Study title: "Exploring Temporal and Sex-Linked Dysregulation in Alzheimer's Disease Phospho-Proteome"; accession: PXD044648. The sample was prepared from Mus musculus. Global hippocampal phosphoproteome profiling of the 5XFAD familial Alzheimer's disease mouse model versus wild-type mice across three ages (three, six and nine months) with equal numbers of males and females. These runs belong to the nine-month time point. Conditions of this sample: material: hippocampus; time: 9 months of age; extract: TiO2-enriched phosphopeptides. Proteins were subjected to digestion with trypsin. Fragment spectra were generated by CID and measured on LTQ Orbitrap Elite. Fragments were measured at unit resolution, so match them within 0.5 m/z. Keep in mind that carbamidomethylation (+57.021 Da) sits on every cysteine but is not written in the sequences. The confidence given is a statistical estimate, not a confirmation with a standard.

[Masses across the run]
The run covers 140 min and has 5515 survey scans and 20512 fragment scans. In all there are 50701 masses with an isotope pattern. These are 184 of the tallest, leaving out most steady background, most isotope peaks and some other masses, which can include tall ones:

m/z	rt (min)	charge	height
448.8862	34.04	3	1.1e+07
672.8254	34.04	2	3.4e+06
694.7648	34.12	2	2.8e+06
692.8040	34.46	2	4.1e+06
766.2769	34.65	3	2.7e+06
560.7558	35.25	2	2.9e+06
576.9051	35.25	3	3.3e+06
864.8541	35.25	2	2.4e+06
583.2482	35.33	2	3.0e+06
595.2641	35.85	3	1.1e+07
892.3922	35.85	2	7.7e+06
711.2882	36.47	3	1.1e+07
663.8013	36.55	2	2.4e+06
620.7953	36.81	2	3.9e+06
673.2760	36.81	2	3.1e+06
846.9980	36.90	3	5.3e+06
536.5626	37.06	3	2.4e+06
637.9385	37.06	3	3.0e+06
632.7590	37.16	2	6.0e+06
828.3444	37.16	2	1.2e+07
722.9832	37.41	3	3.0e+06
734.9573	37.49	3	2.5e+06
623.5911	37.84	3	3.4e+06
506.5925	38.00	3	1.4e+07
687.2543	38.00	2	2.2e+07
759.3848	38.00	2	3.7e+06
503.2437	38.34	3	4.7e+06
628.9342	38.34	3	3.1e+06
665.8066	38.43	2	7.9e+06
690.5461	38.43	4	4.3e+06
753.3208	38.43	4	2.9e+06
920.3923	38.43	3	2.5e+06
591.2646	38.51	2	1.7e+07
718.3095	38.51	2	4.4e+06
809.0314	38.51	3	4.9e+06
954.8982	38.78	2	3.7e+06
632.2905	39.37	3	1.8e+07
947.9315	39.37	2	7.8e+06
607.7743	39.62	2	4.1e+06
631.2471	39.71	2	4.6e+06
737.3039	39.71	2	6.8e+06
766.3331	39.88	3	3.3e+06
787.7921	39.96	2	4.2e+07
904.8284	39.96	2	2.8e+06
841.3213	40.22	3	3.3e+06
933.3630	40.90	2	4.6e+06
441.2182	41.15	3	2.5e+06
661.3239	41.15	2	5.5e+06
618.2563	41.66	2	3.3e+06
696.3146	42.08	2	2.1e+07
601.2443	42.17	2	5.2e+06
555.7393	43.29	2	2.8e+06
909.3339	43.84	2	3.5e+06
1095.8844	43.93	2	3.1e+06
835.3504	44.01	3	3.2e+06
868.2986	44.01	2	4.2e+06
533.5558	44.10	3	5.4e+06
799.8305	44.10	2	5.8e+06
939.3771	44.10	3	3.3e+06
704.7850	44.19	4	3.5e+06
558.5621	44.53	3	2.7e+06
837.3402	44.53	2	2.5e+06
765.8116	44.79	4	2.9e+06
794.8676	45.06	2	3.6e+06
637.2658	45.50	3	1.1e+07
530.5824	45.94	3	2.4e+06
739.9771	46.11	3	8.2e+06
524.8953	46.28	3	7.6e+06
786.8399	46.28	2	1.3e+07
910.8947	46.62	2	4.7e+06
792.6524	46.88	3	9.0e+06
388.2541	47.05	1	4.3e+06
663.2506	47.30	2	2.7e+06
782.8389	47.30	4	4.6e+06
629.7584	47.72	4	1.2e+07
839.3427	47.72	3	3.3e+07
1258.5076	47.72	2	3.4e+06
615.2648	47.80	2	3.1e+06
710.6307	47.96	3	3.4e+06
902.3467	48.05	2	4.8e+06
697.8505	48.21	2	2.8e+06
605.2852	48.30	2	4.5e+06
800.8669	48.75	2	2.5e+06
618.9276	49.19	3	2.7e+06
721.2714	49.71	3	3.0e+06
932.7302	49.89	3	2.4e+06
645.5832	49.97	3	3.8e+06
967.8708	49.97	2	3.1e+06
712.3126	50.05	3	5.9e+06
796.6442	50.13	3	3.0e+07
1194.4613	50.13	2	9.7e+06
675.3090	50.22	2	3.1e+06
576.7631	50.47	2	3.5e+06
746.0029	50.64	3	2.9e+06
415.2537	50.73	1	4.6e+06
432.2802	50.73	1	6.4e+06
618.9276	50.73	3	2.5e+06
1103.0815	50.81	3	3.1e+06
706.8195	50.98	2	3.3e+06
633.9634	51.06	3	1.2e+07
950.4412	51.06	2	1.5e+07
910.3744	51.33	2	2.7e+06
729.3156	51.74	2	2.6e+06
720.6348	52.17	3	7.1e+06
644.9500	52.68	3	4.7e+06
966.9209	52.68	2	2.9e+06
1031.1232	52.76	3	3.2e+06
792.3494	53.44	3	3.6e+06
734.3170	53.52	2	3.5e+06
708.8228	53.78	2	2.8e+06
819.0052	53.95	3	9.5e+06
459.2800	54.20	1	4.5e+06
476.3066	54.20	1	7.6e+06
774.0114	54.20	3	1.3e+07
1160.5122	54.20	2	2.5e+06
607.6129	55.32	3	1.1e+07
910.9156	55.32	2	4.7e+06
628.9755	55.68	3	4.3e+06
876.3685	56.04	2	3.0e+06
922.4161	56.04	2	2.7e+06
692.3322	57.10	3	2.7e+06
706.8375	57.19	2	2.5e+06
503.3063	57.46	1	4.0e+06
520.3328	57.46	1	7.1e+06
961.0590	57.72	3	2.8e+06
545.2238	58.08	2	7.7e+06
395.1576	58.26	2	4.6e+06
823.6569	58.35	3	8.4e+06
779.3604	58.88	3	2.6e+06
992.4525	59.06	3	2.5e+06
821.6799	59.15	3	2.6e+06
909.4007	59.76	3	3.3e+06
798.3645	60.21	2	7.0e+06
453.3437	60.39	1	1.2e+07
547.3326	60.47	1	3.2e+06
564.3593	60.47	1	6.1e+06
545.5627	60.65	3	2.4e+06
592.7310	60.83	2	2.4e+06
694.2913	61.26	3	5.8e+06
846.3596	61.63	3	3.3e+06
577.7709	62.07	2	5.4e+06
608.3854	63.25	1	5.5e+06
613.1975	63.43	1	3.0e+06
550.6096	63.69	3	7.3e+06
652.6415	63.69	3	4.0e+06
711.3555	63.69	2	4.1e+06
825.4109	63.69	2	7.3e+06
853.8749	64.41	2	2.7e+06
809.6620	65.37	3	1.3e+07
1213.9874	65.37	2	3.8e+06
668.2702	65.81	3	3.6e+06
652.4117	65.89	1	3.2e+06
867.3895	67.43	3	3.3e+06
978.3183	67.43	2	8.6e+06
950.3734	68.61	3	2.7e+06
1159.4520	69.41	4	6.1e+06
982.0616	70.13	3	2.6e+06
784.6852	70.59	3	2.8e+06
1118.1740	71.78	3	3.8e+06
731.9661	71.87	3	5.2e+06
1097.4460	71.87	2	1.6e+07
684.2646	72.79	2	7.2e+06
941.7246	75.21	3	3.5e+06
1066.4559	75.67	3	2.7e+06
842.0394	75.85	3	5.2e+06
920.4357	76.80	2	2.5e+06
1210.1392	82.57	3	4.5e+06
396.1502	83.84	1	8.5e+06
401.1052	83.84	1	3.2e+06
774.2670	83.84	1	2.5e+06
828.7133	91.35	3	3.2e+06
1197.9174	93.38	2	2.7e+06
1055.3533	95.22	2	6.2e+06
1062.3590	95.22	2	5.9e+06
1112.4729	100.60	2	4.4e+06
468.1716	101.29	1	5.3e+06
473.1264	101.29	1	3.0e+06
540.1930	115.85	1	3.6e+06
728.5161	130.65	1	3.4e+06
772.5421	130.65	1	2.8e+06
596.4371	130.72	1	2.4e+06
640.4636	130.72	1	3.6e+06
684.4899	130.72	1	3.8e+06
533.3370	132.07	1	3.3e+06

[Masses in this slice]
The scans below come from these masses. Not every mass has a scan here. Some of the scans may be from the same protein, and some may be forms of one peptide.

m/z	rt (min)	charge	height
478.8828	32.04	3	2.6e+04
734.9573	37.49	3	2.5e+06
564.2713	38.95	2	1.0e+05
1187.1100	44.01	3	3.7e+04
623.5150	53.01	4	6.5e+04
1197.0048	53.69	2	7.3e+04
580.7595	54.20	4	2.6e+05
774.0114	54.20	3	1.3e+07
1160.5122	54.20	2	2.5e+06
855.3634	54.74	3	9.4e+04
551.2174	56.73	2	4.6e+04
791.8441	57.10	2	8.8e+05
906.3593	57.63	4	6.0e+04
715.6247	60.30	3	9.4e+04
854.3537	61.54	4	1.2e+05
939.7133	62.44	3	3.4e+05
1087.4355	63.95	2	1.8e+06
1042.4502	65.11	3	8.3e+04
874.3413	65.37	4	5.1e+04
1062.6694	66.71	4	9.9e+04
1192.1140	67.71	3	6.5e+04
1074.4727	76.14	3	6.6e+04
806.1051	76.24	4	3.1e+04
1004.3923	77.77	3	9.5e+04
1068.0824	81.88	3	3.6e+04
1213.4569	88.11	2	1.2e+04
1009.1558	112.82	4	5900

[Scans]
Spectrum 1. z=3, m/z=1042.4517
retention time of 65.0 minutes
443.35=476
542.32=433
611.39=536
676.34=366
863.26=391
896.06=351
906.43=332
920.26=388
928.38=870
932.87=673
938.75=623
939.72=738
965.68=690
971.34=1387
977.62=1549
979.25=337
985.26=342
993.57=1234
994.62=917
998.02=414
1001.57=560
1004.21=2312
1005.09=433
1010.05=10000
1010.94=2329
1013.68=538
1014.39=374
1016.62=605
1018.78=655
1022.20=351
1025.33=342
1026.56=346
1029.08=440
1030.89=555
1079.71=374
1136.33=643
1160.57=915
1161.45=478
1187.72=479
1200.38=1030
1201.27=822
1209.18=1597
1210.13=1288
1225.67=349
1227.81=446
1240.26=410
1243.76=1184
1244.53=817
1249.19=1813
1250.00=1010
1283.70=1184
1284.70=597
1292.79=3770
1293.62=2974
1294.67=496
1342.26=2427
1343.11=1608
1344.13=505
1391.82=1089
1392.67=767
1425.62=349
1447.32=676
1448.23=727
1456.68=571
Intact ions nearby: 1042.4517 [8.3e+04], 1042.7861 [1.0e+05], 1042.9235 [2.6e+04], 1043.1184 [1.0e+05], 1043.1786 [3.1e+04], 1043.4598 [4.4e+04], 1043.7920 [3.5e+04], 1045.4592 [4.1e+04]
Fragment ions: 676.34 = y6 | 1160.57 = y21(2+) | 1209.18 = y22(2+) +P | 1292.79 = y23(2+) +S[+79.9663] | 1342.26 = y24(2+) +V | 1391.82 = y25(2+) +V | 928.38 = y25(3+) | 971.34 = y26(3+) +E | 443.35 = b4 | 542.32 = b5 +V | 1225.67 = b22(2+) | 1004.21 = y19-H3PO4(2+) | 1243.76 = y23-H3PO4(2+) | 1283.70 = y23-H2O(2+) | 611.39 = b6-H3PO4 | 1030.89 = b20-H3PO4(2+) | 1010.05 = precursor-H3PO4(3+)
Best hit: TLEVVS[+79.9663]PSQSVTGSAGHT[+79.9663]PYYQSPTDEK
ID confidence: 0.20
Also possible: TLEVVSPS[+79.9663]QSVTGSAGHT[+79.9663]PYYQSPTDEK, 0.10; TLEVVSPSQS[+79.9663]VTGSAGHT[+79.9663]PYYQSPTDEK, 0.10; TLEVVSPSQSVTGS[+79.9663]AGHT[+79.9663]PYYQSPTDEK, 0.10
Localization is not certain.

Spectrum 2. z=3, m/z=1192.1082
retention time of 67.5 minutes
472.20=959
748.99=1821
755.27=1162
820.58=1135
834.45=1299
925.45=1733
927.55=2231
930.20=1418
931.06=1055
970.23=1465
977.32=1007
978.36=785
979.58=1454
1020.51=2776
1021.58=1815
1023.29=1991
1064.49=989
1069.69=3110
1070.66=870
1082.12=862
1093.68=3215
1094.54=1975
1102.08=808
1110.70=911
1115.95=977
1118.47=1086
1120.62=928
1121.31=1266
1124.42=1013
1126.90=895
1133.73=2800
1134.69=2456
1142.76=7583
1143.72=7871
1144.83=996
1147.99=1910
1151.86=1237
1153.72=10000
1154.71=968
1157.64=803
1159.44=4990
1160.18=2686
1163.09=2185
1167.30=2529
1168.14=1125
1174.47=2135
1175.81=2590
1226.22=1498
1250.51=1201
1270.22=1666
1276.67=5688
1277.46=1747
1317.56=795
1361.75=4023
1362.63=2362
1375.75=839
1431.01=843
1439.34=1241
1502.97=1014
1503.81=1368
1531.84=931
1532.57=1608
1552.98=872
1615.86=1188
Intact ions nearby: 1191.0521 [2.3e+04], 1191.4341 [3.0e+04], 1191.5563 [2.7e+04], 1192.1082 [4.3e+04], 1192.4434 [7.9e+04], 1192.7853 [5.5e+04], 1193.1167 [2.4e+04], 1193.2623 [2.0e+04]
Fragment ions: 472.20 = y4 | 1069.69 = y9 | 1250.51 = y10 +T[+79.9663] | 834.45 = y13(2+) +CEQ | 927.55 = y15(2+) +GE | 1020.51 = y17(2+) +GE | 1175.81 = y19(2+) +T[+79.9663]E | 1226.22 = y20(2+) +T | 1276.67 = y21(2+) +T | 1361.75 = y23(2+) +GI | 1532.57 = y26(2+) +PDE | 1615.86 = y27(2+) +S[+79.9663] | 1023.29 = b10 | 1124.42 = b11 +T | 1163.09 = b21(2+) | 1431.01 = b25(2+) | 755.27 = b8-H3PO4 | 925.45 = b10-H3PO4 | 1153.72 = b21-H2O(2+) | 1317.56 = b24-H3PO4(2+) | 1502.97 = b27-H3PO4(2+) | 1159.44 = precursor-H3PO4(3+) | 1070.66 = y9+i
Best hit: GSAES[+79.9663]PDEGITTT[+79.9663]EGEGECEQT[+79.9663]PEELEPVEK
ID confidence: 0.40
Also possible: GSAES[+79.9663]PDEGITT[+79.9663]TEGEGECEQT[+79.9663]PEELEPVEK, 0.25; GS[+79.9663]AESPDEGITTT[+79.9663]EGEGECEQT[+79.9663]PEELEPVEK, 0.10; GS[+79.9663]AESPDEGITT[+79.9663]TEGEGECEQT[+79.9663]PEELEPVEK, 0.05
Localization is not certain.

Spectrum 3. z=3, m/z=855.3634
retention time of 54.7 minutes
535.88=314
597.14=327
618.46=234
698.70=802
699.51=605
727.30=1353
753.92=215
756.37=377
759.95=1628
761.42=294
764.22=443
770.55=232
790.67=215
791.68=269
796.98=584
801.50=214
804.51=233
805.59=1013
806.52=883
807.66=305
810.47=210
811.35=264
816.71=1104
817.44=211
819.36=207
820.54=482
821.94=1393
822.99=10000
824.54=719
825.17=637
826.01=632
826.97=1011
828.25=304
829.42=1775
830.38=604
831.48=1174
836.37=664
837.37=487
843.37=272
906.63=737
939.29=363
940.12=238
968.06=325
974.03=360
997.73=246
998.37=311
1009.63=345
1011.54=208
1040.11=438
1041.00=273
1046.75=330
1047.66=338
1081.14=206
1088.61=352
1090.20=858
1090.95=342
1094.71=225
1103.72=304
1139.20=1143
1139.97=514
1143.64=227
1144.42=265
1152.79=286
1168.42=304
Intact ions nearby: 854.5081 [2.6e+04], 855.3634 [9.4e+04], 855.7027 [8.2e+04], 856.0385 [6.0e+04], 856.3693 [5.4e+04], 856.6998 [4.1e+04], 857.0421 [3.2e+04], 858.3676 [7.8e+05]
Fragment ions: 1168.42 = y10 | 1139.20 = y20(2+) | 759.95 = y20(3+) | 821.94 = y22(3+) +GE | 761.42 = y7-H3PO4 | 698.70 = b13(2+) or y18(3+) | 727.30 = y20-H3PO4(3+) or y19(3+) | 1090.20 = y20-H3PO4(2+) or y19(2+) | 822.99 = precursor-H3PO4(3+)
Best hit: TGEPSPPHDVLHEPPDTVS[+79.9663]DDDK
ID confidence: 0.60
Also possible: TGEPSPPHDVLHEPPDT[+79.9663]VSDDDK, 0.30
Localization is not certain.

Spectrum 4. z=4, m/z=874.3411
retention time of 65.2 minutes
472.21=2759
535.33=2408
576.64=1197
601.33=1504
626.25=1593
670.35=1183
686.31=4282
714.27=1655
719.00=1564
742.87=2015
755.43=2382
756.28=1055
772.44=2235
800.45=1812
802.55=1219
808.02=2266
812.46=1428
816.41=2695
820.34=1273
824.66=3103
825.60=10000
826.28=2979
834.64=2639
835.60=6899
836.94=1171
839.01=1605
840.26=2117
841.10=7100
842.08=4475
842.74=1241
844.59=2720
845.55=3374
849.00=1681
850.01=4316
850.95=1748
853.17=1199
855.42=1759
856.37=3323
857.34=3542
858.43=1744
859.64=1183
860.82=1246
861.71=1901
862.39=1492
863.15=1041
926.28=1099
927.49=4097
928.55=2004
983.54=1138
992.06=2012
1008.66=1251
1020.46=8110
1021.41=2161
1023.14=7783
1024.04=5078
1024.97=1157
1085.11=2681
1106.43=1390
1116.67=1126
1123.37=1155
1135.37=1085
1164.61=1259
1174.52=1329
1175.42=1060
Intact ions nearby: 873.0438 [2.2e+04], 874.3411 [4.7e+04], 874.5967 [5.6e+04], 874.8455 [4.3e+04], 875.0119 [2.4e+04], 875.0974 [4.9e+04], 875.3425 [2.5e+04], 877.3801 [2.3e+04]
Fragment ions: 472.21 = y4 | 601.33 = y5 +E | 714.27 = y6 +L | 927.49 = y15(2+) | 992.06 = y16(2+) +E | 1020.46 = y17(2+) +G | 1085.11 = y18(2+) +E | 1135.37 = y19(2+) +T | 853.17 = b8 | 1023.14 = b10 +GI | 626.25 = b7-H3PO4 | 1106.43 = b11-H2O | 772.44 = b16-H3PO4(2+) | 841.10 = b17-H2O(2+) | 1164.61 = b22-H3PO4(2+) | 1024.04 = b10+i
Best hit: GSAES[+79.9663]PDEGITTTEGEGECEQT[+79.9663]PEELEPVEK
ID confidence: 0.70
Also possible: GS[+79.9663]AESPDEGITTTEGEGECEQT[+79.9663]PEELEPVEK, 0.15
Localization is not certain.

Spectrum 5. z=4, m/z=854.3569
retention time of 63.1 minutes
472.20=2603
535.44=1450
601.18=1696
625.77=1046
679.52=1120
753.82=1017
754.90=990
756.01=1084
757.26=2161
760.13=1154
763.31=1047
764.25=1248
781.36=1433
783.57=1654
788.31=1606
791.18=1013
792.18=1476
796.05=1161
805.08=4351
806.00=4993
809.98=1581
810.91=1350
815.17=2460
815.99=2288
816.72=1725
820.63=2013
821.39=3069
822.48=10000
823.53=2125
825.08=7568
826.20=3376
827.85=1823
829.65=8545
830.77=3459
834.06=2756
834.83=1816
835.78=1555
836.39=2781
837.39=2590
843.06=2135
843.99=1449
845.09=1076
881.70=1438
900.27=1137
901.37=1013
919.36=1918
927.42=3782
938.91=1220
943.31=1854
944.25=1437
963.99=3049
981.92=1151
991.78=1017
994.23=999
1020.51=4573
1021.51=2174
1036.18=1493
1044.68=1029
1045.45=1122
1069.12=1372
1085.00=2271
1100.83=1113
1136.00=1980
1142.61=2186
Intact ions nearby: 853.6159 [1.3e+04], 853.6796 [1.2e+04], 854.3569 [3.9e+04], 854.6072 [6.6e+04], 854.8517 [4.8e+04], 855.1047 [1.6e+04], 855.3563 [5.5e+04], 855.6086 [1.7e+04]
Fragment ions: 472.20 = y4 | 601.18 = y5 +E | 927.42 = y15(2+) | 991.78 = y16(2+) +E | 1020.51 = y17(2+) +G | 1085.00 = y18(2+) +E | 943.31 = b10 | 781.36 = b16(2+) | 809.98 = b17(2+) +G | 829.65 = precursor-H3PO4(4+)
Best hit: GSAESPDEGITTTEGEGECEQT[+79.9663]PEELEPVEK
ID confidence: 0.90
Also possible: nothing close

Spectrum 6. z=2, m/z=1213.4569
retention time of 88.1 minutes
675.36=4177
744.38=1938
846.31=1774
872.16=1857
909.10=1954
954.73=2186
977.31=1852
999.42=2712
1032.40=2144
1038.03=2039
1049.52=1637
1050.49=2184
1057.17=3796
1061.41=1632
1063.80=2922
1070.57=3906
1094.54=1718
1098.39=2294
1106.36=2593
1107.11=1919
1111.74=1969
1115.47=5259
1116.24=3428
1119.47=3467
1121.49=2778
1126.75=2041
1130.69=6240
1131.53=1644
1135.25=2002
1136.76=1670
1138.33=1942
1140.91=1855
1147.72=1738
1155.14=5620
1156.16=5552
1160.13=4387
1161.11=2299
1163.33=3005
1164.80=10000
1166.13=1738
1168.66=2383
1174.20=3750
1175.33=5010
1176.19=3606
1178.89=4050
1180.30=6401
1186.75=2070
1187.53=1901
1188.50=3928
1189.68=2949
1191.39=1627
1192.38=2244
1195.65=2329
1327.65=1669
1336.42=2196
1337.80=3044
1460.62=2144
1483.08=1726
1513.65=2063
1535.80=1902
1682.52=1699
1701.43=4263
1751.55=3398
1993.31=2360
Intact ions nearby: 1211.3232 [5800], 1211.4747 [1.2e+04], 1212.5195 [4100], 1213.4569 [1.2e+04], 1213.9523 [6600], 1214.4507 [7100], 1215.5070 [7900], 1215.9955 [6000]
Fragment ions: 675.36 = y5 | 1032.40 = y8 +DEI | 1119.47 = y9 +S | 1070.57 = y17(2+) | 1049.52 = b8 | 1751.55 = b14 | 1164.80 = precursor-H3PO4(2+)
Best hit: [+42.0106]-MLDPS[+79.9663]SS[+79.9663]EEESDEILEEER
ID confidence: 0.20
Also possible: [+42.0106]-MLDPS[+79.9663]S[+79.9663]SEEESDEILEEER, 0.20; [+42.0106]-MLDPSS[+79.9663]S[+79.9663]EEESDEILEEER, 0.20; [+42.0106]-MLDPS[+79.9663]SSEEES[+79.9663]DEILEEER, 0.10
Localization is not certain.

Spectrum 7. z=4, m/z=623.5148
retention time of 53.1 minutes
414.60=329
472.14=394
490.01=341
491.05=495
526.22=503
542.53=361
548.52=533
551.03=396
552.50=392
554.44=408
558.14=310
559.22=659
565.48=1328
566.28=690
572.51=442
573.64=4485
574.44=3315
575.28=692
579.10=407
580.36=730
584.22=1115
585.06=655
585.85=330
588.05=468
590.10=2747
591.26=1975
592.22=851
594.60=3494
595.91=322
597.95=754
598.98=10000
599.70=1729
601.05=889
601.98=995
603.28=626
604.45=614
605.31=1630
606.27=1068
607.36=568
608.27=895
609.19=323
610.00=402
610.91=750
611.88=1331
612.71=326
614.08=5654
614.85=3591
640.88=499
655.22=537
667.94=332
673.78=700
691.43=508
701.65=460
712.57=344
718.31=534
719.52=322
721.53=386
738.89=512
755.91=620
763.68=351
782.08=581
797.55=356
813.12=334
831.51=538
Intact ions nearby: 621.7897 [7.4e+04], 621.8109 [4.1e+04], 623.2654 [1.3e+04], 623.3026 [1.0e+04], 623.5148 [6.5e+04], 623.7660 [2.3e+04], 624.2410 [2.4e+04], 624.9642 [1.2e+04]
Fragment ions: 603.28 = y5 | 718.31 = y6 +D | 598.98 = precursor-H3PO4(4+)
Best hit: RESVVS[+79.9663]GDDRAEEDM[+15.9949]DDVLEK selected as M+1
ID confidence: 0.45
Also possible: RES[+79.9663]VVSGDDRAEEDM[+15.9949]DDVLEK selected as M+1, 0.10
Localization is not certain.

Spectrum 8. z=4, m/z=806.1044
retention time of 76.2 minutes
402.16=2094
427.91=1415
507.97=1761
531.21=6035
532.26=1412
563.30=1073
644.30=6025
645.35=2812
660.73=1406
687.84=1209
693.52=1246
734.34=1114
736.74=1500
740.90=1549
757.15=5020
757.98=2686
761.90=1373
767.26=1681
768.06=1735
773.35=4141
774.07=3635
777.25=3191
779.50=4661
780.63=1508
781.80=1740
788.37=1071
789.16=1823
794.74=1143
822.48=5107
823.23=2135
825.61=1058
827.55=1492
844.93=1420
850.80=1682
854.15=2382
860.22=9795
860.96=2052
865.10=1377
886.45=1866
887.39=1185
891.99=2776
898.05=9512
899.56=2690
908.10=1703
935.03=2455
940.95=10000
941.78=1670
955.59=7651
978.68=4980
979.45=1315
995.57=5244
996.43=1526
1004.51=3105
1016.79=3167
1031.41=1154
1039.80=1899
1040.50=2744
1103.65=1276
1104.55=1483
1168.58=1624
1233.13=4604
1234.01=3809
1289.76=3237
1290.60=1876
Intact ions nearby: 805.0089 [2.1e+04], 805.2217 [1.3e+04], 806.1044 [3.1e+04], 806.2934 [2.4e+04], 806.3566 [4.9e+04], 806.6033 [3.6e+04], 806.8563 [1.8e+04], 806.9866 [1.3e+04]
Fragment ions: 402.16 = y3 +INR | 531.21 = y4 +E | 644.30 = y5 +L | 757.15 = y6 +I | 886.45 = y7 +E | 899.56 = b15(2+) | 1004.51 = b17(2+) +PL | 1168.58 = b20(2+) +AQE | 779.50 = b20(3+) | 1233.13 = b21(2+) +E | 822.48 = b21(3+) | 1289.76 = b22(2+) +I | 860.22 = b22(3+) | 898.05 = b23(3+) +L | 940.95 = b24(3+) +E | 978.68 = b25(3+) +I | 1016.79 = b26(3+) +N | 955.59 = b17-H3PO4(2+) | 995.57 = b17-H2O(2+) | 781.80 = precursor-H3PO4(4+) | 532.26 = y4+i | 645.35 = y5+i | 757.98 = y6+i | 887.39 = y7+i
Best hit: SVVNS[+79.9663]PHHSTQS[+79.9663]DTCPLAQEEILEINR
ID confidence: 0.20
Also possible: SVVNS[+79.9663]PHHS[+79.9663]TQSDTCPLAQEEILEINR, 0.20; SVVNS[+79.9663]PHHSTQSDT[+79.9663]CPLAQEEILEINR, 0.15; S[+79.9663]VVNS[+79.9663]PHHSTQSDTCPLAQEEILEINR, 0.10
Localization is not certain.

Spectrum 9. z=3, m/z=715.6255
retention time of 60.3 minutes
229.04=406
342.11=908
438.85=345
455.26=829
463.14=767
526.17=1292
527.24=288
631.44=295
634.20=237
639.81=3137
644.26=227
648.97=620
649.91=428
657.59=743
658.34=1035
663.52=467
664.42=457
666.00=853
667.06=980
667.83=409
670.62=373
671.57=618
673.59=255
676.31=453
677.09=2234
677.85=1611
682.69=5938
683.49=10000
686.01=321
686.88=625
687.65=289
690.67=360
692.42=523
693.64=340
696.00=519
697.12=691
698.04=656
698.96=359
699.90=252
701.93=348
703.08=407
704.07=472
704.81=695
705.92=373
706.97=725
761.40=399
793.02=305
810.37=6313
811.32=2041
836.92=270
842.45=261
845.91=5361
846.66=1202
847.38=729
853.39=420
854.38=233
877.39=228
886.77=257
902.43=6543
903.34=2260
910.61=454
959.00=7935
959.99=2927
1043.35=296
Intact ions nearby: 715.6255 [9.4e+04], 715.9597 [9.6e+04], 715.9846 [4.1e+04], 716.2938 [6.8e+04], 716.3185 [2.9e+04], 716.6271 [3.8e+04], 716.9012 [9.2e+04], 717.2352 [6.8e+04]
Fragment ions: 697.12 = y12(2+) | 810.37 = y14(2+) +PE | 845.91 = y15(2+) +A | 902.43 = y16(2+) +L | 959.00 = y17(2+) +I | 639.81 = y17(3+) | 229.04 = b2 +DI | 342.11 = b3 +I | 455.26 = b4 +L | 526.17 = b5 +A | 853.39 = y16-H3PO4(2+) | 676.31 = b13-H3PO4(2+) | 677.09 = b12(2+) or y18(3+) | 682.69 = precursor-H3PO4(3+) | 527.24 = b5+i
Best hit: DIILAPESCEGS[+79.9663]PSSAHS[+79.9663]K
ID confidence: 0.25
Also possible: DIILAPESCEGS[+79.9663]PSS[+79.9663]AHSK, 0.20; DIILAPESCEGS[+79.9663]PS[+79.9663]SAHSK, 0.15; DIILAPES[+79.9663]CEGS[+79.9663]PSSAHSK, 0.10
Localization is not certain.

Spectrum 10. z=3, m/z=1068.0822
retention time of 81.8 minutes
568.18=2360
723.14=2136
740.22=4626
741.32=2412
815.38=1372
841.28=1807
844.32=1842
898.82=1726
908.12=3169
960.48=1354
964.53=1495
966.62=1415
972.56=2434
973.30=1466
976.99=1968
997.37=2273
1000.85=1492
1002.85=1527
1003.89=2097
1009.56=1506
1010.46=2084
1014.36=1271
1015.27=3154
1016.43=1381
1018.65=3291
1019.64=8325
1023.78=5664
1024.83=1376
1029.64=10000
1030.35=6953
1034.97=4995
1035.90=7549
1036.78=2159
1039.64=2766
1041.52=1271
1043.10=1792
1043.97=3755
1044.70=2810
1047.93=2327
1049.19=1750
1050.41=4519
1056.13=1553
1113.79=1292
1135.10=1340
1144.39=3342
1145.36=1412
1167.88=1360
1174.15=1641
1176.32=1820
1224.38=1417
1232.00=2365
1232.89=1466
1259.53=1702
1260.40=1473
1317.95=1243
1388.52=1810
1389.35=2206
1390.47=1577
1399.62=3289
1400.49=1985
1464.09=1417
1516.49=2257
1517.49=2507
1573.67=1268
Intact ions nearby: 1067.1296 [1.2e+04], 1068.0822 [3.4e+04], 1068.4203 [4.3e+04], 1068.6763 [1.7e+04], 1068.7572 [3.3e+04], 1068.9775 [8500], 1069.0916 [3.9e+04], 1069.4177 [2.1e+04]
Fragment ions: 568.18 = y4 | 841.28 = y7 +TGD | 1224.38 = y10 +S[+79.9663]SE | 815.38 = y13(2+) +FEE | 972.56 = y17(2+) | 1029.64 = y18(2+) +D | 1167.88 = y20(2+) +FE | 1517.49 = y26(2+) | 1015.27 = b9 | 1144.39 = b10 +E | 1259.53 = b11 +D | 1388.52 = b12 +E | 1516.49 = b14 +GA | 1573.67 = b15 +G | 1317.95 = b24(2+) | 1399.62 = b25(2+) +Y | 1464.09 = b26(2+) +E | 997.37 = b9-H2O | 740.22 = y6 or b7 | 908.12 = y16(2+) or y24-H3PO4(3+) | 1232.00 = y21(2+) or b22(2+) | 1035.90 = precursor-H3PO4(3+) | 1016.43 = b9+i | 1145.36 = b10+i
Best hit: [-17.0265]-QGVDDIEKFEDEGAGFEES[+79.9663]SETGDYEEK
ID confidence: 0.50
Also possible: [-17.0265]-QGVDDIEKFEDEGAGFEESS[+79.9663]ETGDYEEK, 0.45
Localization is not certain.

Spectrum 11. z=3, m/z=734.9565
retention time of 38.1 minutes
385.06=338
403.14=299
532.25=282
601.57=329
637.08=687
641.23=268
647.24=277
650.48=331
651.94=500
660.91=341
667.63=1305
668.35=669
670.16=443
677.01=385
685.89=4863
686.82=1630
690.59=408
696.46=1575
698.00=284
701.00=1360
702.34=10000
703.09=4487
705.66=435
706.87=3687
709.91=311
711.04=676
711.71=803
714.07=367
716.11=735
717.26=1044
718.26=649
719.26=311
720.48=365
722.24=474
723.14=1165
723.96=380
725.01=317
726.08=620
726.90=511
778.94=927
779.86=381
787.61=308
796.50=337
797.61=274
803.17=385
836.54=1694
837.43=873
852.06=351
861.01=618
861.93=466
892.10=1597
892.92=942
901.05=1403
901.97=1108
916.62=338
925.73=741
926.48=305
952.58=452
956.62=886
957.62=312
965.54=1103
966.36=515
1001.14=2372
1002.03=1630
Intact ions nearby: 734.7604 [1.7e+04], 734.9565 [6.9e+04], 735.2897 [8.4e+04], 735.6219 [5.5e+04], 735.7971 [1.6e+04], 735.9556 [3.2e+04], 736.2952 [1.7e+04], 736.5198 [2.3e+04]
Fragment ions: 701.00 = y12(2+) | 778.94 = y14(2+) +GV | 836.54 = y15(2+) +D | 901.05 = y16(2+) +E | 965.54 = y17(2+) +E | 1001.14 = y18(2+) +A | 667.63 = y18(3+) | 403.14 = b4 | 532.25 = b5 +E | 647.24 = b6 +D | 803.17 = b8 +GV | 892.10 = y16-H2O(2+) | 956.62 = y17-H2O(2+) | 702.34 = precursor-H3PO4(3+)
Best hit: SDAEEDGVTGSQDEEDS[+79.9663]KPK
ID confidence: 0.55
Also possible: SDAEEDGVTGS[+79.9663]QDEEDSKPK, 0.30; SDAEEDGVT[+79.9663]GSQDEEDSKPK, 0.05
Localization is not certain.

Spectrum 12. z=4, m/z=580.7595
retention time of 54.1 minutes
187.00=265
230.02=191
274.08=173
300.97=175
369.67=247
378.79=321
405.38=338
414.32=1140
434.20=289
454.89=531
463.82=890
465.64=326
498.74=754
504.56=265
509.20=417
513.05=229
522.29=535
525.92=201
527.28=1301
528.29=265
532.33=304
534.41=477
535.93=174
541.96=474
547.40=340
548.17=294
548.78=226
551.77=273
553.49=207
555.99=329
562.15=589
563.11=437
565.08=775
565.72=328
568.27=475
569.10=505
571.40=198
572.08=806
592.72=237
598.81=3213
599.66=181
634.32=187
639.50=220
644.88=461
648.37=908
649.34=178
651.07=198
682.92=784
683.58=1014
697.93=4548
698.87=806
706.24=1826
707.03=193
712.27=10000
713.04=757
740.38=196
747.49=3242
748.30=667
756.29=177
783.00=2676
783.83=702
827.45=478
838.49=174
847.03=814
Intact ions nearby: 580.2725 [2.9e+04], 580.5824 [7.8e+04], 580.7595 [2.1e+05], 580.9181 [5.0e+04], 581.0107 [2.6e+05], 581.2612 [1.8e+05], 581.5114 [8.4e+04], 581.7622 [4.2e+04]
Fragment ions: 648.37 = y10(2+) | 697.93 = y11(2+) +V | 747.49 = y12(2+) +V | 783.00 = y13(2+) +A | 847.03 = y14(2+) +Q | 598.81 = y15(3+) +T | 712.27 = y19(3+) | 187.00 = b2 +SV | 527.28 = b6 | 827.45 = b9 +TQA | 414.32 = b9(2+) | 463.82 = b10(2+) +V | 706.24 = y19-H2O(3+) | 528.29 = b6+i
Best hit: SVSPGVTQAVVEEHCAS[+79.9663]PEEK
ID confidence: 0.99
Also possible: nothing close

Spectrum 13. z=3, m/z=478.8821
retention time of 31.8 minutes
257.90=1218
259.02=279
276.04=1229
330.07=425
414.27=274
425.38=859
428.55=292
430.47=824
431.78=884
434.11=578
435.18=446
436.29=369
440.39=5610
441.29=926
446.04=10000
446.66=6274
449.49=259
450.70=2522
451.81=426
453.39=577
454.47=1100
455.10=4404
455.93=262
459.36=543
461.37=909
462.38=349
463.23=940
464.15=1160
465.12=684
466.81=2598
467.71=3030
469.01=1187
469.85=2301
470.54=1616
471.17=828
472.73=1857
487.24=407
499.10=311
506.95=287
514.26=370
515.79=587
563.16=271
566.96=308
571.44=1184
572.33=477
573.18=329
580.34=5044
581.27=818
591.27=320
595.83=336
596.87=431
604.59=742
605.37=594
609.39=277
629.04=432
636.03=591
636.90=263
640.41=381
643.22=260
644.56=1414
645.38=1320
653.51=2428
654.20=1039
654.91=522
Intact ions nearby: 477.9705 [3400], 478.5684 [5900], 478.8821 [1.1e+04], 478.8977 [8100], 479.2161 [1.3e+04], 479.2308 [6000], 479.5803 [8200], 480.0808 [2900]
Fragment ions: 276.04 = y2 +EK | 461.37 = y7(2+) | 514.26 = b4 | 643.22 = b5 +E | 580.34 = b9(2+) | 571.44 = b9-H2O(2+)
Best hit: NKRDEEEEEEK
ID confidence: 0.85
Also possible: nothing close

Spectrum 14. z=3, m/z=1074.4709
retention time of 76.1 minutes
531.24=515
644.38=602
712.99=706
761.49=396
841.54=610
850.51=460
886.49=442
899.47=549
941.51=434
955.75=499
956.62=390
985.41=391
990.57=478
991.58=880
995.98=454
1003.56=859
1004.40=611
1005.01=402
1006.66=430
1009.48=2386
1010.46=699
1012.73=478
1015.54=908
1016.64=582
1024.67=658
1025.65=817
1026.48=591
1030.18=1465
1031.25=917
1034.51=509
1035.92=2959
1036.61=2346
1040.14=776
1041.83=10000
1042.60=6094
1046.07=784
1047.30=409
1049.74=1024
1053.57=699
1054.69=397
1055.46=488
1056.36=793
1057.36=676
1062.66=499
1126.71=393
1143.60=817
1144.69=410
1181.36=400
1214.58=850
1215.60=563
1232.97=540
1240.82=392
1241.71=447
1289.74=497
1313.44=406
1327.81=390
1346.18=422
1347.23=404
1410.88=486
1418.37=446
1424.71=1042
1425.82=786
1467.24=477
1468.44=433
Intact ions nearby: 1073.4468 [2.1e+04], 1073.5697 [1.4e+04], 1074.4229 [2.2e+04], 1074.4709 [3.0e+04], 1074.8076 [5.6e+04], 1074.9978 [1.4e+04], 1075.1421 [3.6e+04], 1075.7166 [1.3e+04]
Fragment ions: 531.24 = y4 | 644.38 = y5 +L | 886.49 = y7 +EI | 1015.54 = y8 +E | 1143.60 = y9 +Q | 1214.58 = y10 +A | 1327.81 = y11 +L | 1424.71 = y12 +P | 1232.97 = b21(2+) | 1289.74 = b22(2+) +I | 1346.18 = b23(2+) +L | 1467.24 = b25(2+) +EI | 850.51 = b15-H3PO4(2+) | 1240.82 = b22-H3PO4(2+) | 1418.37 = b25-H3PO4(2+) | 1041.83 = precursor-H3PO4(3+) | 1016.64 = y8+i | 1144.69 = y9+i | 1215.60 = y10+i | 1425.82 = y12+i
Best hit: SVVNS[+79.9663]PHHS[+79.9663]TQSDTCPLAQEEILEINR
ID confidence: 0.20
Also possible: SVVNS[+79.9663]PHHSTQS[+79.9663]DTCPLAQEEILEINR, 0.20; S[+79.9663]VVNS[+79.9663]PHHSTQSDTCPLAQEEILEINR, 0.15; SVVNS[+79.9663]PHHST[+79.9663]QSDTCPLAQEEILEINR, 0.10
Localization is not certain.

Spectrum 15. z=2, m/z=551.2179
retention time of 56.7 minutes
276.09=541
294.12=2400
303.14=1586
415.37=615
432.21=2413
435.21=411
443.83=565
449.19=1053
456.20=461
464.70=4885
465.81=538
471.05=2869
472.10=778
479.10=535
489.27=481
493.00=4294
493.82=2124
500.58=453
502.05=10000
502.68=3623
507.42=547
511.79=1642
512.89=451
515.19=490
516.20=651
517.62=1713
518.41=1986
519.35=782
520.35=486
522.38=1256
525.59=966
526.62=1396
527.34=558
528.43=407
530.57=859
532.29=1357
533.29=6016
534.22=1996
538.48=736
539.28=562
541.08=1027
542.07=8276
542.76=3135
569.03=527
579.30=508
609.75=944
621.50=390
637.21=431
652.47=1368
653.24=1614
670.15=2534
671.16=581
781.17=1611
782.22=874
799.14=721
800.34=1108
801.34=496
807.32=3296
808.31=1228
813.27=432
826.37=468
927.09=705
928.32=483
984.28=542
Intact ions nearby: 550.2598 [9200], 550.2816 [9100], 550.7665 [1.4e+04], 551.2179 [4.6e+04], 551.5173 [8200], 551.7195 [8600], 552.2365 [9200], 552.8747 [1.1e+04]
Fragment ions: 303.14 = y2 +QR | 432.21 = y3 +E | 533.29 = y4 +T | 813.27 = y6 +S[+79.9663]L | 464.70 = y7(2+) +D | 456.20 = b3 +[+42.0106]-MDS[+79.9663] | 569.03 = b4 +L | 670.15 = b5 +T | 799.14 = b6 +E | 515.19 = y4-H2O | 516.20 = y4-NH3 | 471.05 = b4-H3PO4 | 781.17 = b6-H2O | 502.05 = precursor-H3PO4(2+) | 542.07 = precursor-H2O(2+) | 472.10 = b4-H3PO4+i | 534.22 = y4+i | 671.16 = b5+i | 782.22 = b6-H2O+i
Best hit: [+42.0106]-MDS[+79.9663]LTEQR
ID confidence: 0.99
Also possible: nothing close

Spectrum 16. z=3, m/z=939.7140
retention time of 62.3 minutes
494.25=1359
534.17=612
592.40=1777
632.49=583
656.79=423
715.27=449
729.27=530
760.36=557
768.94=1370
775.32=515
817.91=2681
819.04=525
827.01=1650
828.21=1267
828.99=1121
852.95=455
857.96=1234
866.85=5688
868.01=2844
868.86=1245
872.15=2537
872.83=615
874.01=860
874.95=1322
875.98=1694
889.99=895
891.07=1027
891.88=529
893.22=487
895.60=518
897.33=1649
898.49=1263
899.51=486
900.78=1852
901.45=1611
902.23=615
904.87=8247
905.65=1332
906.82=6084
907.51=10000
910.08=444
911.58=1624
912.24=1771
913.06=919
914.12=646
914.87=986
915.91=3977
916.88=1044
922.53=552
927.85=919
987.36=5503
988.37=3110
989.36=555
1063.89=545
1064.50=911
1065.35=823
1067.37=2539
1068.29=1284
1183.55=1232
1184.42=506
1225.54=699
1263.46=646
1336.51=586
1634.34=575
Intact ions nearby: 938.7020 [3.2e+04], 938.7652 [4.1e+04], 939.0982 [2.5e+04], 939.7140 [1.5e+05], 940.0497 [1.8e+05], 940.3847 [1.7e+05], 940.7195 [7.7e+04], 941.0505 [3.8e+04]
Fragment ions: 775.32 = y7 | 987.36 = y9 +PD | 494.25 = y9(2+) | 1183.55 = y11 +PV | 592.40 = y11(2+) | 656.79 = y12(2+) +E | 912.24 = y16(2+) | 901.45 = y23(3+) | 715.27 = b6 | 817.91 = b13(2+) | 915.91 = b15(2+) +PV | 897.33 = b8-H3PO4 | 1064.50 = b9-H3PO4 | 768.94 = b13-H3PO4(2+) | 907.51 = precursor-H3PO4(3+) | 988.37 = y9+i | 1184.42 = y11+i
Best hit: DENERAS[+79.9663]LS[+79.9663]PMDEPVPDSESPVEK
ID confidence: 0.90
Also possible: nothing close

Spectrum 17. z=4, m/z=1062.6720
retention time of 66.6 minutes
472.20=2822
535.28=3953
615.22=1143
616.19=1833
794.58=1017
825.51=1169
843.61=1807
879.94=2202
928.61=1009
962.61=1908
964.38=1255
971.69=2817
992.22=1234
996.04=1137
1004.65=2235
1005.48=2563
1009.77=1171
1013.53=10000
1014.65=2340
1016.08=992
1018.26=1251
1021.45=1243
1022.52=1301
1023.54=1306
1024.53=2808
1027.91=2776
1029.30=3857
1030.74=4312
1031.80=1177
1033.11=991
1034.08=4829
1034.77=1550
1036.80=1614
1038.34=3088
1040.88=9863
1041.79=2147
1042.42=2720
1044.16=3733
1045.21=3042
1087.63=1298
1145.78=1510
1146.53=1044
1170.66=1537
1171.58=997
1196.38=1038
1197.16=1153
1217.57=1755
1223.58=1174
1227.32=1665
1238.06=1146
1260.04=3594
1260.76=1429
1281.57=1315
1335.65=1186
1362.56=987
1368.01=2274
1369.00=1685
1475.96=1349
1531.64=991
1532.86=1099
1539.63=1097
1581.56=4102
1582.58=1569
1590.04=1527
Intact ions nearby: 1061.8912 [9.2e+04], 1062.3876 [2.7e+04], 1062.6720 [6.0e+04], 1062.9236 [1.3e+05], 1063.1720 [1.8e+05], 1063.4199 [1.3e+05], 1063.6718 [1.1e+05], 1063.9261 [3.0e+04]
Fragment ions: 472.20 = y4 | 535.28 = y9(2+) | 1170.66 = y10 +T | 1196.38 = y21(2+) | 1238.06 = b22(2+) | 1475.96 = b26(2+) | 1539.63 = b27(2+) +Q | 825.51 = y7-H2O | 879.94 = b16-H3PO4(2+) | 1217.57 = b23-H3PO4(2+) | 843.61 = y7 or b14(2+) | 1281.57 = y23(2+) or y11-NH3 | 1581.56 = b28-H2O(2+) or b28-NH3(2+) | 1590.04 = b28(2+) or b29-H3PO4(2+) | 1038.34 = precursor-H3PO4(4+) | 1171.58 = y10+i
Best hit: ETEVS[+79.9663]KGS[+79.9663]AES[+79.9663]PDEGITTTEGEGECEQTPEELEPVEK
ID confidence: 0.20
Also possible: ET[+79.9663]EVS[+79.9663]KGSAES[+79.9663]PDEGITTTEGEGECEQTPEELEPVEK, 0.10; ET[+79.9663]EVSKGS[+79.9663]AES[+79.9663]PDEGITTTEGEGECEQTPEELEPVEK, 0.10
Localization is not certain.

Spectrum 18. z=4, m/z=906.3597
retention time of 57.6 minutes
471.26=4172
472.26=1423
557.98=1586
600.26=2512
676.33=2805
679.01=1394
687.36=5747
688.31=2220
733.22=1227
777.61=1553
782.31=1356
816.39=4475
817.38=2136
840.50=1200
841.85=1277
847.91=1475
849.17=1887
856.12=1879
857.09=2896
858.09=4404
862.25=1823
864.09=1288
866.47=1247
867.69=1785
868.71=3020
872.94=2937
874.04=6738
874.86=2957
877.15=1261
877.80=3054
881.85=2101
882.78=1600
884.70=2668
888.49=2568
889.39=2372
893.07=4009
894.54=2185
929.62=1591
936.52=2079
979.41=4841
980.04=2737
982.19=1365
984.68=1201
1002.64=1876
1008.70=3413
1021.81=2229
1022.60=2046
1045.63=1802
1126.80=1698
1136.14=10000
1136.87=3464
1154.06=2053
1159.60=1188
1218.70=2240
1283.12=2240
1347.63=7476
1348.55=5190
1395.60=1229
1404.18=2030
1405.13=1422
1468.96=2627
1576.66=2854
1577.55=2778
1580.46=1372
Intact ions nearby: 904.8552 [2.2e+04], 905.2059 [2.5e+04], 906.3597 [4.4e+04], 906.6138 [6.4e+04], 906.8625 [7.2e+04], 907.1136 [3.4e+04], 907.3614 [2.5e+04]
Fragment ions: 471.26 = y5 | 600.26 = y6 +E | 687.36 = y7 +S | 816.39 = y8 +E | 929.62 = y9 +L | 841.85 = y22(3+) | 856.12 = b7 | 1580.46 = b13 | 982.19 = b16(2+) +PER | 1154.06 = b19(2+) +SEQ | 1218.70 = b20(2+) +E | 1283.12 = b21(2+) +E | 1347.63 = b22(2+) +E | 1404.18 = b23(2+) +L | 1468.96 = b24(2+) +E | 1576.66 = b26(2+) +SE | 881.85 = precursor-H3PO4(4+) | 472.26 = y5+i | 688.31 = y7+i | 817.38 = y8+i
Best hit: EADEEDS[+79.9663]DEETSYPERSEQEEELESEPGVAK
ID confidence: 0.40
Also possible: EADEEDSDEETSY[+79.9663]PERSEQEEELESEPGVAK, 0.20; EADEEDSDEETS[+79.9663]YPERSEQEEELESEPGVAK, 0.20; EADEEDSDEET[+79.9663]SYPERSEQEEELESEPGVAK, 0.15
Localization is not certain.

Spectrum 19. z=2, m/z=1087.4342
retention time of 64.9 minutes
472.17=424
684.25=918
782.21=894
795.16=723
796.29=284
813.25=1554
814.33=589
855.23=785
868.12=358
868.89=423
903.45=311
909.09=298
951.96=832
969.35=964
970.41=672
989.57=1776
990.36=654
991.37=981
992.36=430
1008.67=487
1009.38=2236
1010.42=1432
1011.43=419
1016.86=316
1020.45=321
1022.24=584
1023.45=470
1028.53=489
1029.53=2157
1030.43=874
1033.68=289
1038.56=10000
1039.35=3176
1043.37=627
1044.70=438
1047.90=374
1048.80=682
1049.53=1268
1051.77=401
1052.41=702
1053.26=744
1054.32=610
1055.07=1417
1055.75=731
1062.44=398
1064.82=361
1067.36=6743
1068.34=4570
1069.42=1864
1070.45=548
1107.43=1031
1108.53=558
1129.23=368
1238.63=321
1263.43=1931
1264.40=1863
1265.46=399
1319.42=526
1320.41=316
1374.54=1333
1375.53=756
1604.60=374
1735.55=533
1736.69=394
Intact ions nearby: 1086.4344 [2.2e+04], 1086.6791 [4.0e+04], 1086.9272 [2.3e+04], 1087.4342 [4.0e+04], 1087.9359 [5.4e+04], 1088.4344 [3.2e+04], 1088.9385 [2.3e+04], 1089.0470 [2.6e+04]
Fragment ions: 472.17 = y4 | 855.23 = y7 +SES[+79.9663] | 1067.36 = y9 +PD | 1263.43 = y11 +PV | 1735.55 = y15 | 951.96 = y16(2+) +S[+79.9663] | 1051.77 = y18(2+) +SL | 782.21 = b7 | 1107.43 = b10 +EPV | 1319.42 = b12 +PD | 969.35 = y9-H3PO4 | 1374.54 = y12-H2O | 684.25 = b7-H3PO4 | 813.25 = b8-H3PO4 | 1009.38 = b10-H3PO4 | 1604.60 = b15-H3PO4 | 1038.56 = precursor-H3PO4(2+) | 814.33 = b8-H3PO4+i | 1010.42 = b10-H3PO4+i | 1068.34 = y9+i | 1108.53 = b10+i | 1264.40 = y11+i | 1320.41 = b12+i | 1736.69 = y15+i
Best hit: ASLS[+79.9663]PMDEPVPDSES[+79.9663]PVEK
ID confidence: 0.80
Also possible: ASLS[+79.9663]PMDEPVPDS[+79.9663]ESPVEK, 0.10; AS[+79.9663]LSPMDEPVPDSES[+79.9663]PVEK, 0.05
Localization is not certain.

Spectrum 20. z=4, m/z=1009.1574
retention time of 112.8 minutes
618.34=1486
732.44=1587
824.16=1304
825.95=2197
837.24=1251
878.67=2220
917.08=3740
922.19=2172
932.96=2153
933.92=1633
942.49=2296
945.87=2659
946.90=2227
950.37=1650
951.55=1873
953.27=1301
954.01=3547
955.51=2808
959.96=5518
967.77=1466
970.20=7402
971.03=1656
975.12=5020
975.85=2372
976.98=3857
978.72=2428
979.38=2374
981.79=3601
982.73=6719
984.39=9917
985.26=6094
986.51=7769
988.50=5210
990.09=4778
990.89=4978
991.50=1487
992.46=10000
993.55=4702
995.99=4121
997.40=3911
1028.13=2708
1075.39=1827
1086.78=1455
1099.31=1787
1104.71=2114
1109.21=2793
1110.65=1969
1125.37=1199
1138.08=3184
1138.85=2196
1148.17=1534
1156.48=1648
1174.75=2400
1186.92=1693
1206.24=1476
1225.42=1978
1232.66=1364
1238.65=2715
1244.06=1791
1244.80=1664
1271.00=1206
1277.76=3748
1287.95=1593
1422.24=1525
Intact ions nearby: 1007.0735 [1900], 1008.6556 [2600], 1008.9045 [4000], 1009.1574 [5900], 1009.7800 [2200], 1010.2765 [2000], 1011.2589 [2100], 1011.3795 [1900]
Fragment ions: no assignments
Best hit: unassigned

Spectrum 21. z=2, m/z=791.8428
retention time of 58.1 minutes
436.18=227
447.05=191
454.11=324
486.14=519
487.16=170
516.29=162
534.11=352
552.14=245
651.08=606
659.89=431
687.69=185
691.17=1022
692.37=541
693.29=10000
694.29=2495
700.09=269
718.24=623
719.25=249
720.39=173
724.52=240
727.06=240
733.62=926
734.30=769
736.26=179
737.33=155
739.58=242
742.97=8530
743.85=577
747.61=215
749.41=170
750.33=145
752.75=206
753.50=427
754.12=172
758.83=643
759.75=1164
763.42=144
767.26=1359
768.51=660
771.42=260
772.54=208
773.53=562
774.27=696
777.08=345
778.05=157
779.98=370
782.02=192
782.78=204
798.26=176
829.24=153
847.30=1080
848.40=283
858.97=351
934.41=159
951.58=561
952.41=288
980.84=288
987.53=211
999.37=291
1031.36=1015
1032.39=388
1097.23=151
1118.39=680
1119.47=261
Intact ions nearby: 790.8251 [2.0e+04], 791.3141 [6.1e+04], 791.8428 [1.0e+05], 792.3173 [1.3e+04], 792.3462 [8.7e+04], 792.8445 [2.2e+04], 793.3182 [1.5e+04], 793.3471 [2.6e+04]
Fragment ions: 486.14 = y4 | 847.30 = y7 +PPS[+79.9663] | 1031.36 = y9 +PS | 1118.39 = y10 +S | 552.14 = b5 | 749.41 = y7-H3PO4 | 454.11 = b5-H3PO4 | 534.11 = b5-H2O | 718.24 = b7-H2O | 999.37 = b10-H3PO4 | 742.97 = precursor-H3PO4(2+) | 487.16 = y4+i | 719.25 = b7-H2O+i | 848.40 = y7+i | 1032.39 = y9+i | 1119.47 = y10+i
Best hit: S[+79.9663]PSLSPSPPS[+79.9663]PIEK
ID confidence: 0.60
Also possible: SPS[+79.9663]LSPSPPS[+79.9663]PIEK, 0.20; S[+79.9663]PSLSPS[+79.9663]PPSPIEK, 0.15
Localization is not certain.

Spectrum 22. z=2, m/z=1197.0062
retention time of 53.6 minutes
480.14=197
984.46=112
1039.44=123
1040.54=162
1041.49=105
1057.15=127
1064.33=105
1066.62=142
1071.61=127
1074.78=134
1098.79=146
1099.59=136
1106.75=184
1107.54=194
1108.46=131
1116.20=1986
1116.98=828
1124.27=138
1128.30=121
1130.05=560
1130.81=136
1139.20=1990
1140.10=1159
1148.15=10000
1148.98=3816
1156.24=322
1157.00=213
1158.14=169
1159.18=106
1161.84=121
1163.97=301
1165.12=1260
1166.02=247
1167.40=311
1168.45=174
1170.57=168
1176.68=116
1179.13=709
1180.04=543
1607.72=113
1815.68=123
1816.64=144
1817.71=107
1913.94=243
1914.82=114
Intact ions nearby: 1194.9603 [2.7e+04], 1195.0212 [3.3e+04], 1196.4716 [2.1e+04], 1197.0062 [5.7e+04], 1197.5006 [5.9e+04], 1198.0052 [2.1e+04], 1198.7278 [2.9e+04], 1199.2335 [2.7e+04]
Fragment ions: 1913.94 = b17 | 1039.44 = b9-H3PO4 | 1167.40 = b10-H3PO4 | 1815.68 = b17-H3PO4 | 1148.15 = precursor-H3PO4(2+) | 1168.45 = b10-H3PO4+i | 1816.64 = b17-H3PO4+i | 1914.82 = b17+i
Best hit: IAELEEERS[+79.9663]QGSTSNSDWM[+15.9949]K
ID confidence: 0.80
Also possible: nothing close

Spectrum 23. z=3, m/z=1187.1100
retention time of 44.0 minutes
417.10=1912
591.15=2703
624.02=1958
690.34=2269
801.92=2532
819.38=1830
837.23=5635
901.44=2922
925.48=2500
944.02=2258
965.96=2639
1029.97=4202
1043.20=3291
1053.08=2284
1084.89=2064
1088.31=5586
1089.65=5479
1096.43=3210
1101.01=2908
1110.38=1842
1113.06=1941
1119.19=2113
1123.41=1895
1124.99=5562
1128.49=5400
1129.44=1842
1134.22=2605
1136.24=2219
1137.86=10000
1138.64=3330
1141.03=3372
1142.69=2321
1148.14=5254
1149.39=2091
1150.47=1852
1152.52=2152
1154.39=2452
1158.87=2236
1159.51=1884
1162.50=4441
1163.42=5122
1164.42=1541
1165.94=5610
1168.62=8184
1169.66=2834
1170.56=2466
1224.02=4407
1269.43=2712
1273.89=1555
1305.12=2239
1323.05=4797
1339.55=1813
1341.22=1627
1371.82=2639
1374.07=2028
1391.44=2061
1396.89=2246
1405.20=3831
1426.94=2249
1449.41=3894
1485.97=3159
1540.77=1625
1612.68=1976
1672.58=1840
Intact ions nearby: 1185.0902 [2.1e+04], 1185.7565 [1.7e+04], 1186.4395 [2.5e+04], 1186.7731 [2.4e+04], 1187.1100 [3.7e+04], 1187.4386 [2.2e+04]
Fragment ions: 690.34 = y7 | 819.38 = y8 +E | 591.15 = y11(2+) +CSD | 1339.55 = y13 +SA | 1672.58 = y16 +GEM[+15.9949] | 901.44 = y17(2+) +Q[+0.9840] | 965.96 = y18(2+) +E | 1029.97 = y19(2+) +Q | 1158.87 = y21(2+) +EE | 1273.89 = y23(2+) +TE | 1449.41 = y26(2+) +SS[+79.9663]P | 944.02 = b18(2+) | 1110.38 = b21(2+) +GEM[+15.9949] | 1269.43 = b24(2+) +SAC | 1540.77 = b30-H2O(2+)
Best hit: EGGGDSSASS[+79.9663]PTEEEQEQ[+0.9840]GEM[+15.9949]SACSDEGTAQEGK selected as M+1
ID confidence: 0.70
Also possible: EGGGDSSASS[+79.9663]PTEEEQ[+0.9840]EQGEM[+15.9949]SACSDEGTAQEGK selected as M+1, 0.10

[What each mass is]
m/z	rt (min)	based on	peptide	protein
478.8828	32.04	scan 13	NKRDEEEEEEK	Canx
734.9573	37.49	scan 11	SDAEEDGVTGSQDEEDS[+79.9663]KPK (site uncertain)	Canx
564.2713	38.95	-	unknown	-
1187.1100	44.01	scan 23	EGGGDSSASS[+79.9663]PTEEEQEQ[+0.9840]GEM[+15.9949]SACSDEGTAQEGK selected as M+1 (uncertain)	Marcksl1, if the peptide is right
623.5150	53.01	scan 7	RESVVS[+79.9663]GDDRAEEDM[+15.9949]DDVLEK selected as M+1 (only a guess)	Map1b, if the peptide is right
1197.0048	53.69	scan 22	IAELEEERS[+79.9663]QGSTSNSDWM[+15.9949]K (uncertain)	Map1b, if the peptide is right
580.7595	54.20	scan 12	SVSPGVTQAVVEEHCAS[+79.9663]PEEK	Map1b
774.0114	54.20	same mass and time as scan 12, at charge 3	SVSPGVTQAVVEEHCAS[+79.9663]PEEK	Map1b
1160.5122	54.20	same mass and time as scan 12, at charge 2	SVSPGVTQAVVEEHCAS[+79.9663]PEEK	Map1b
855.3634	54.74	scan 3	TGEPSPPHDVLHEPPDTVS[+79.9663]DDDK (site uncertain)	Ralbp1
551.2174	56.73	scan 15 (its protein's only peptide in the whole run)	[+42.0106]-MDS[+79.9663]LTEQR	Uncharacterized protein (A0ABJ3HKJ8) (rests on one peptide)
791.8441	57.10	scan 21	S[+79.9663]PSLSPSPPS[+79.9663]PIEK (site uncertain)	Map1b
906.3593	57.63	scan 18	EADEEDS[+79.9663]DEETSYPERSEQEEELESEPGVAK (site uncertain)	Mtres1
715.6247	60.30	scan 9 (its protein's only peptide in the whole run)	DIILAPESCEGS[+79.9663]PSSAHS[+79.9663]K (only a guess)	Llgl1, if the peptide is right (rests on one peptide)
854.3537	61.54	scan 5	GSAESPDEGITTTEGEGECEQT[+79.9663]PEELEPVEK	Map1b
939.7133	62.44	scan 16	DENERAS[+79.9663]LS[+79.9663]PMDEPVPDSESPVEK	Map1b
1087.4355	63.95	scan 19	ASLS[+79.9663]PMDEPVPDSES[+79.9663]PVEK (site uncertain)	Map1b
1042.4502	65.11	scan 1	TLEVVS[+79.9663]PSQSVTGSAGHT[+79.9663]PYYQSPTDEK (only a guess)	Map1b, if the peptide is right
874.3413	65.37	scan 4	GSAES[+79.9663]PDEGITTTEGEGECEQT[+79.9663]PEELEPVEK (site uncertain)	Map1b
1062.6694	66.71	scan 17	ETEVS[+79.9663]KGS[+79.9663]AES[+79.9663]PDEGITTTEGEGECEQTPEELEPVEK (only a guess)	Map1b, if the peptide is right
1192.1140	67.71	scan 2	GSAES[+79.9663]PDEGITTT[+79.9663]EGEGECEQT[+79.9663]PEELEPVEK (only a guess)	Map1b, if the peptide is right
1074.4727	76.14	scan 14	SVVNS[+79.9663]PHHS[+79.9663]TQSDTCPLAQEEILEINR (only a guess)	Kcnc1, if the peptide is right
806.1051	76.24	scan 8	SVVNS[+79.9663]PHHSTQS[+79.9663]DTCPLAQEEILEINR (only a guess)	Kcnc1, if the peptide is right
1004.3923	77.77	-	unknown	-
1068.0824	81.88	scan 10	[-17.0265]-QGVDDIEKFEDEGAGFEES[+79.9663]SETGDYEEK (site uncertain)	Map1b
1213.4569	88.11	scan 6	[+42.0106]-MLDPS[+79.9663]SS[+79.9663]EEESDEILEEER (only a guess)	Cadps, if the peptide is right
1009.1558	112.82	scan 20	unknown	-

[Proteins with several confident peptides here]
- Scans 4, 5, 10, 12, 16, 19 and 21: 6 peptides of Microtubule-associated protein 1B (Map1b, P14873). These scans cover residues 884-942, 1251-1264, 1291-1311 and 1365-1388 of its 2464 residues. Scans 1, 2, 7, 17 and 22 may belong here too.
- Scans 11 and 13: 2 peptides of Calnexin (Canx, P35564). These scans cover residues 536-546 and 553-572 of its 591 residues.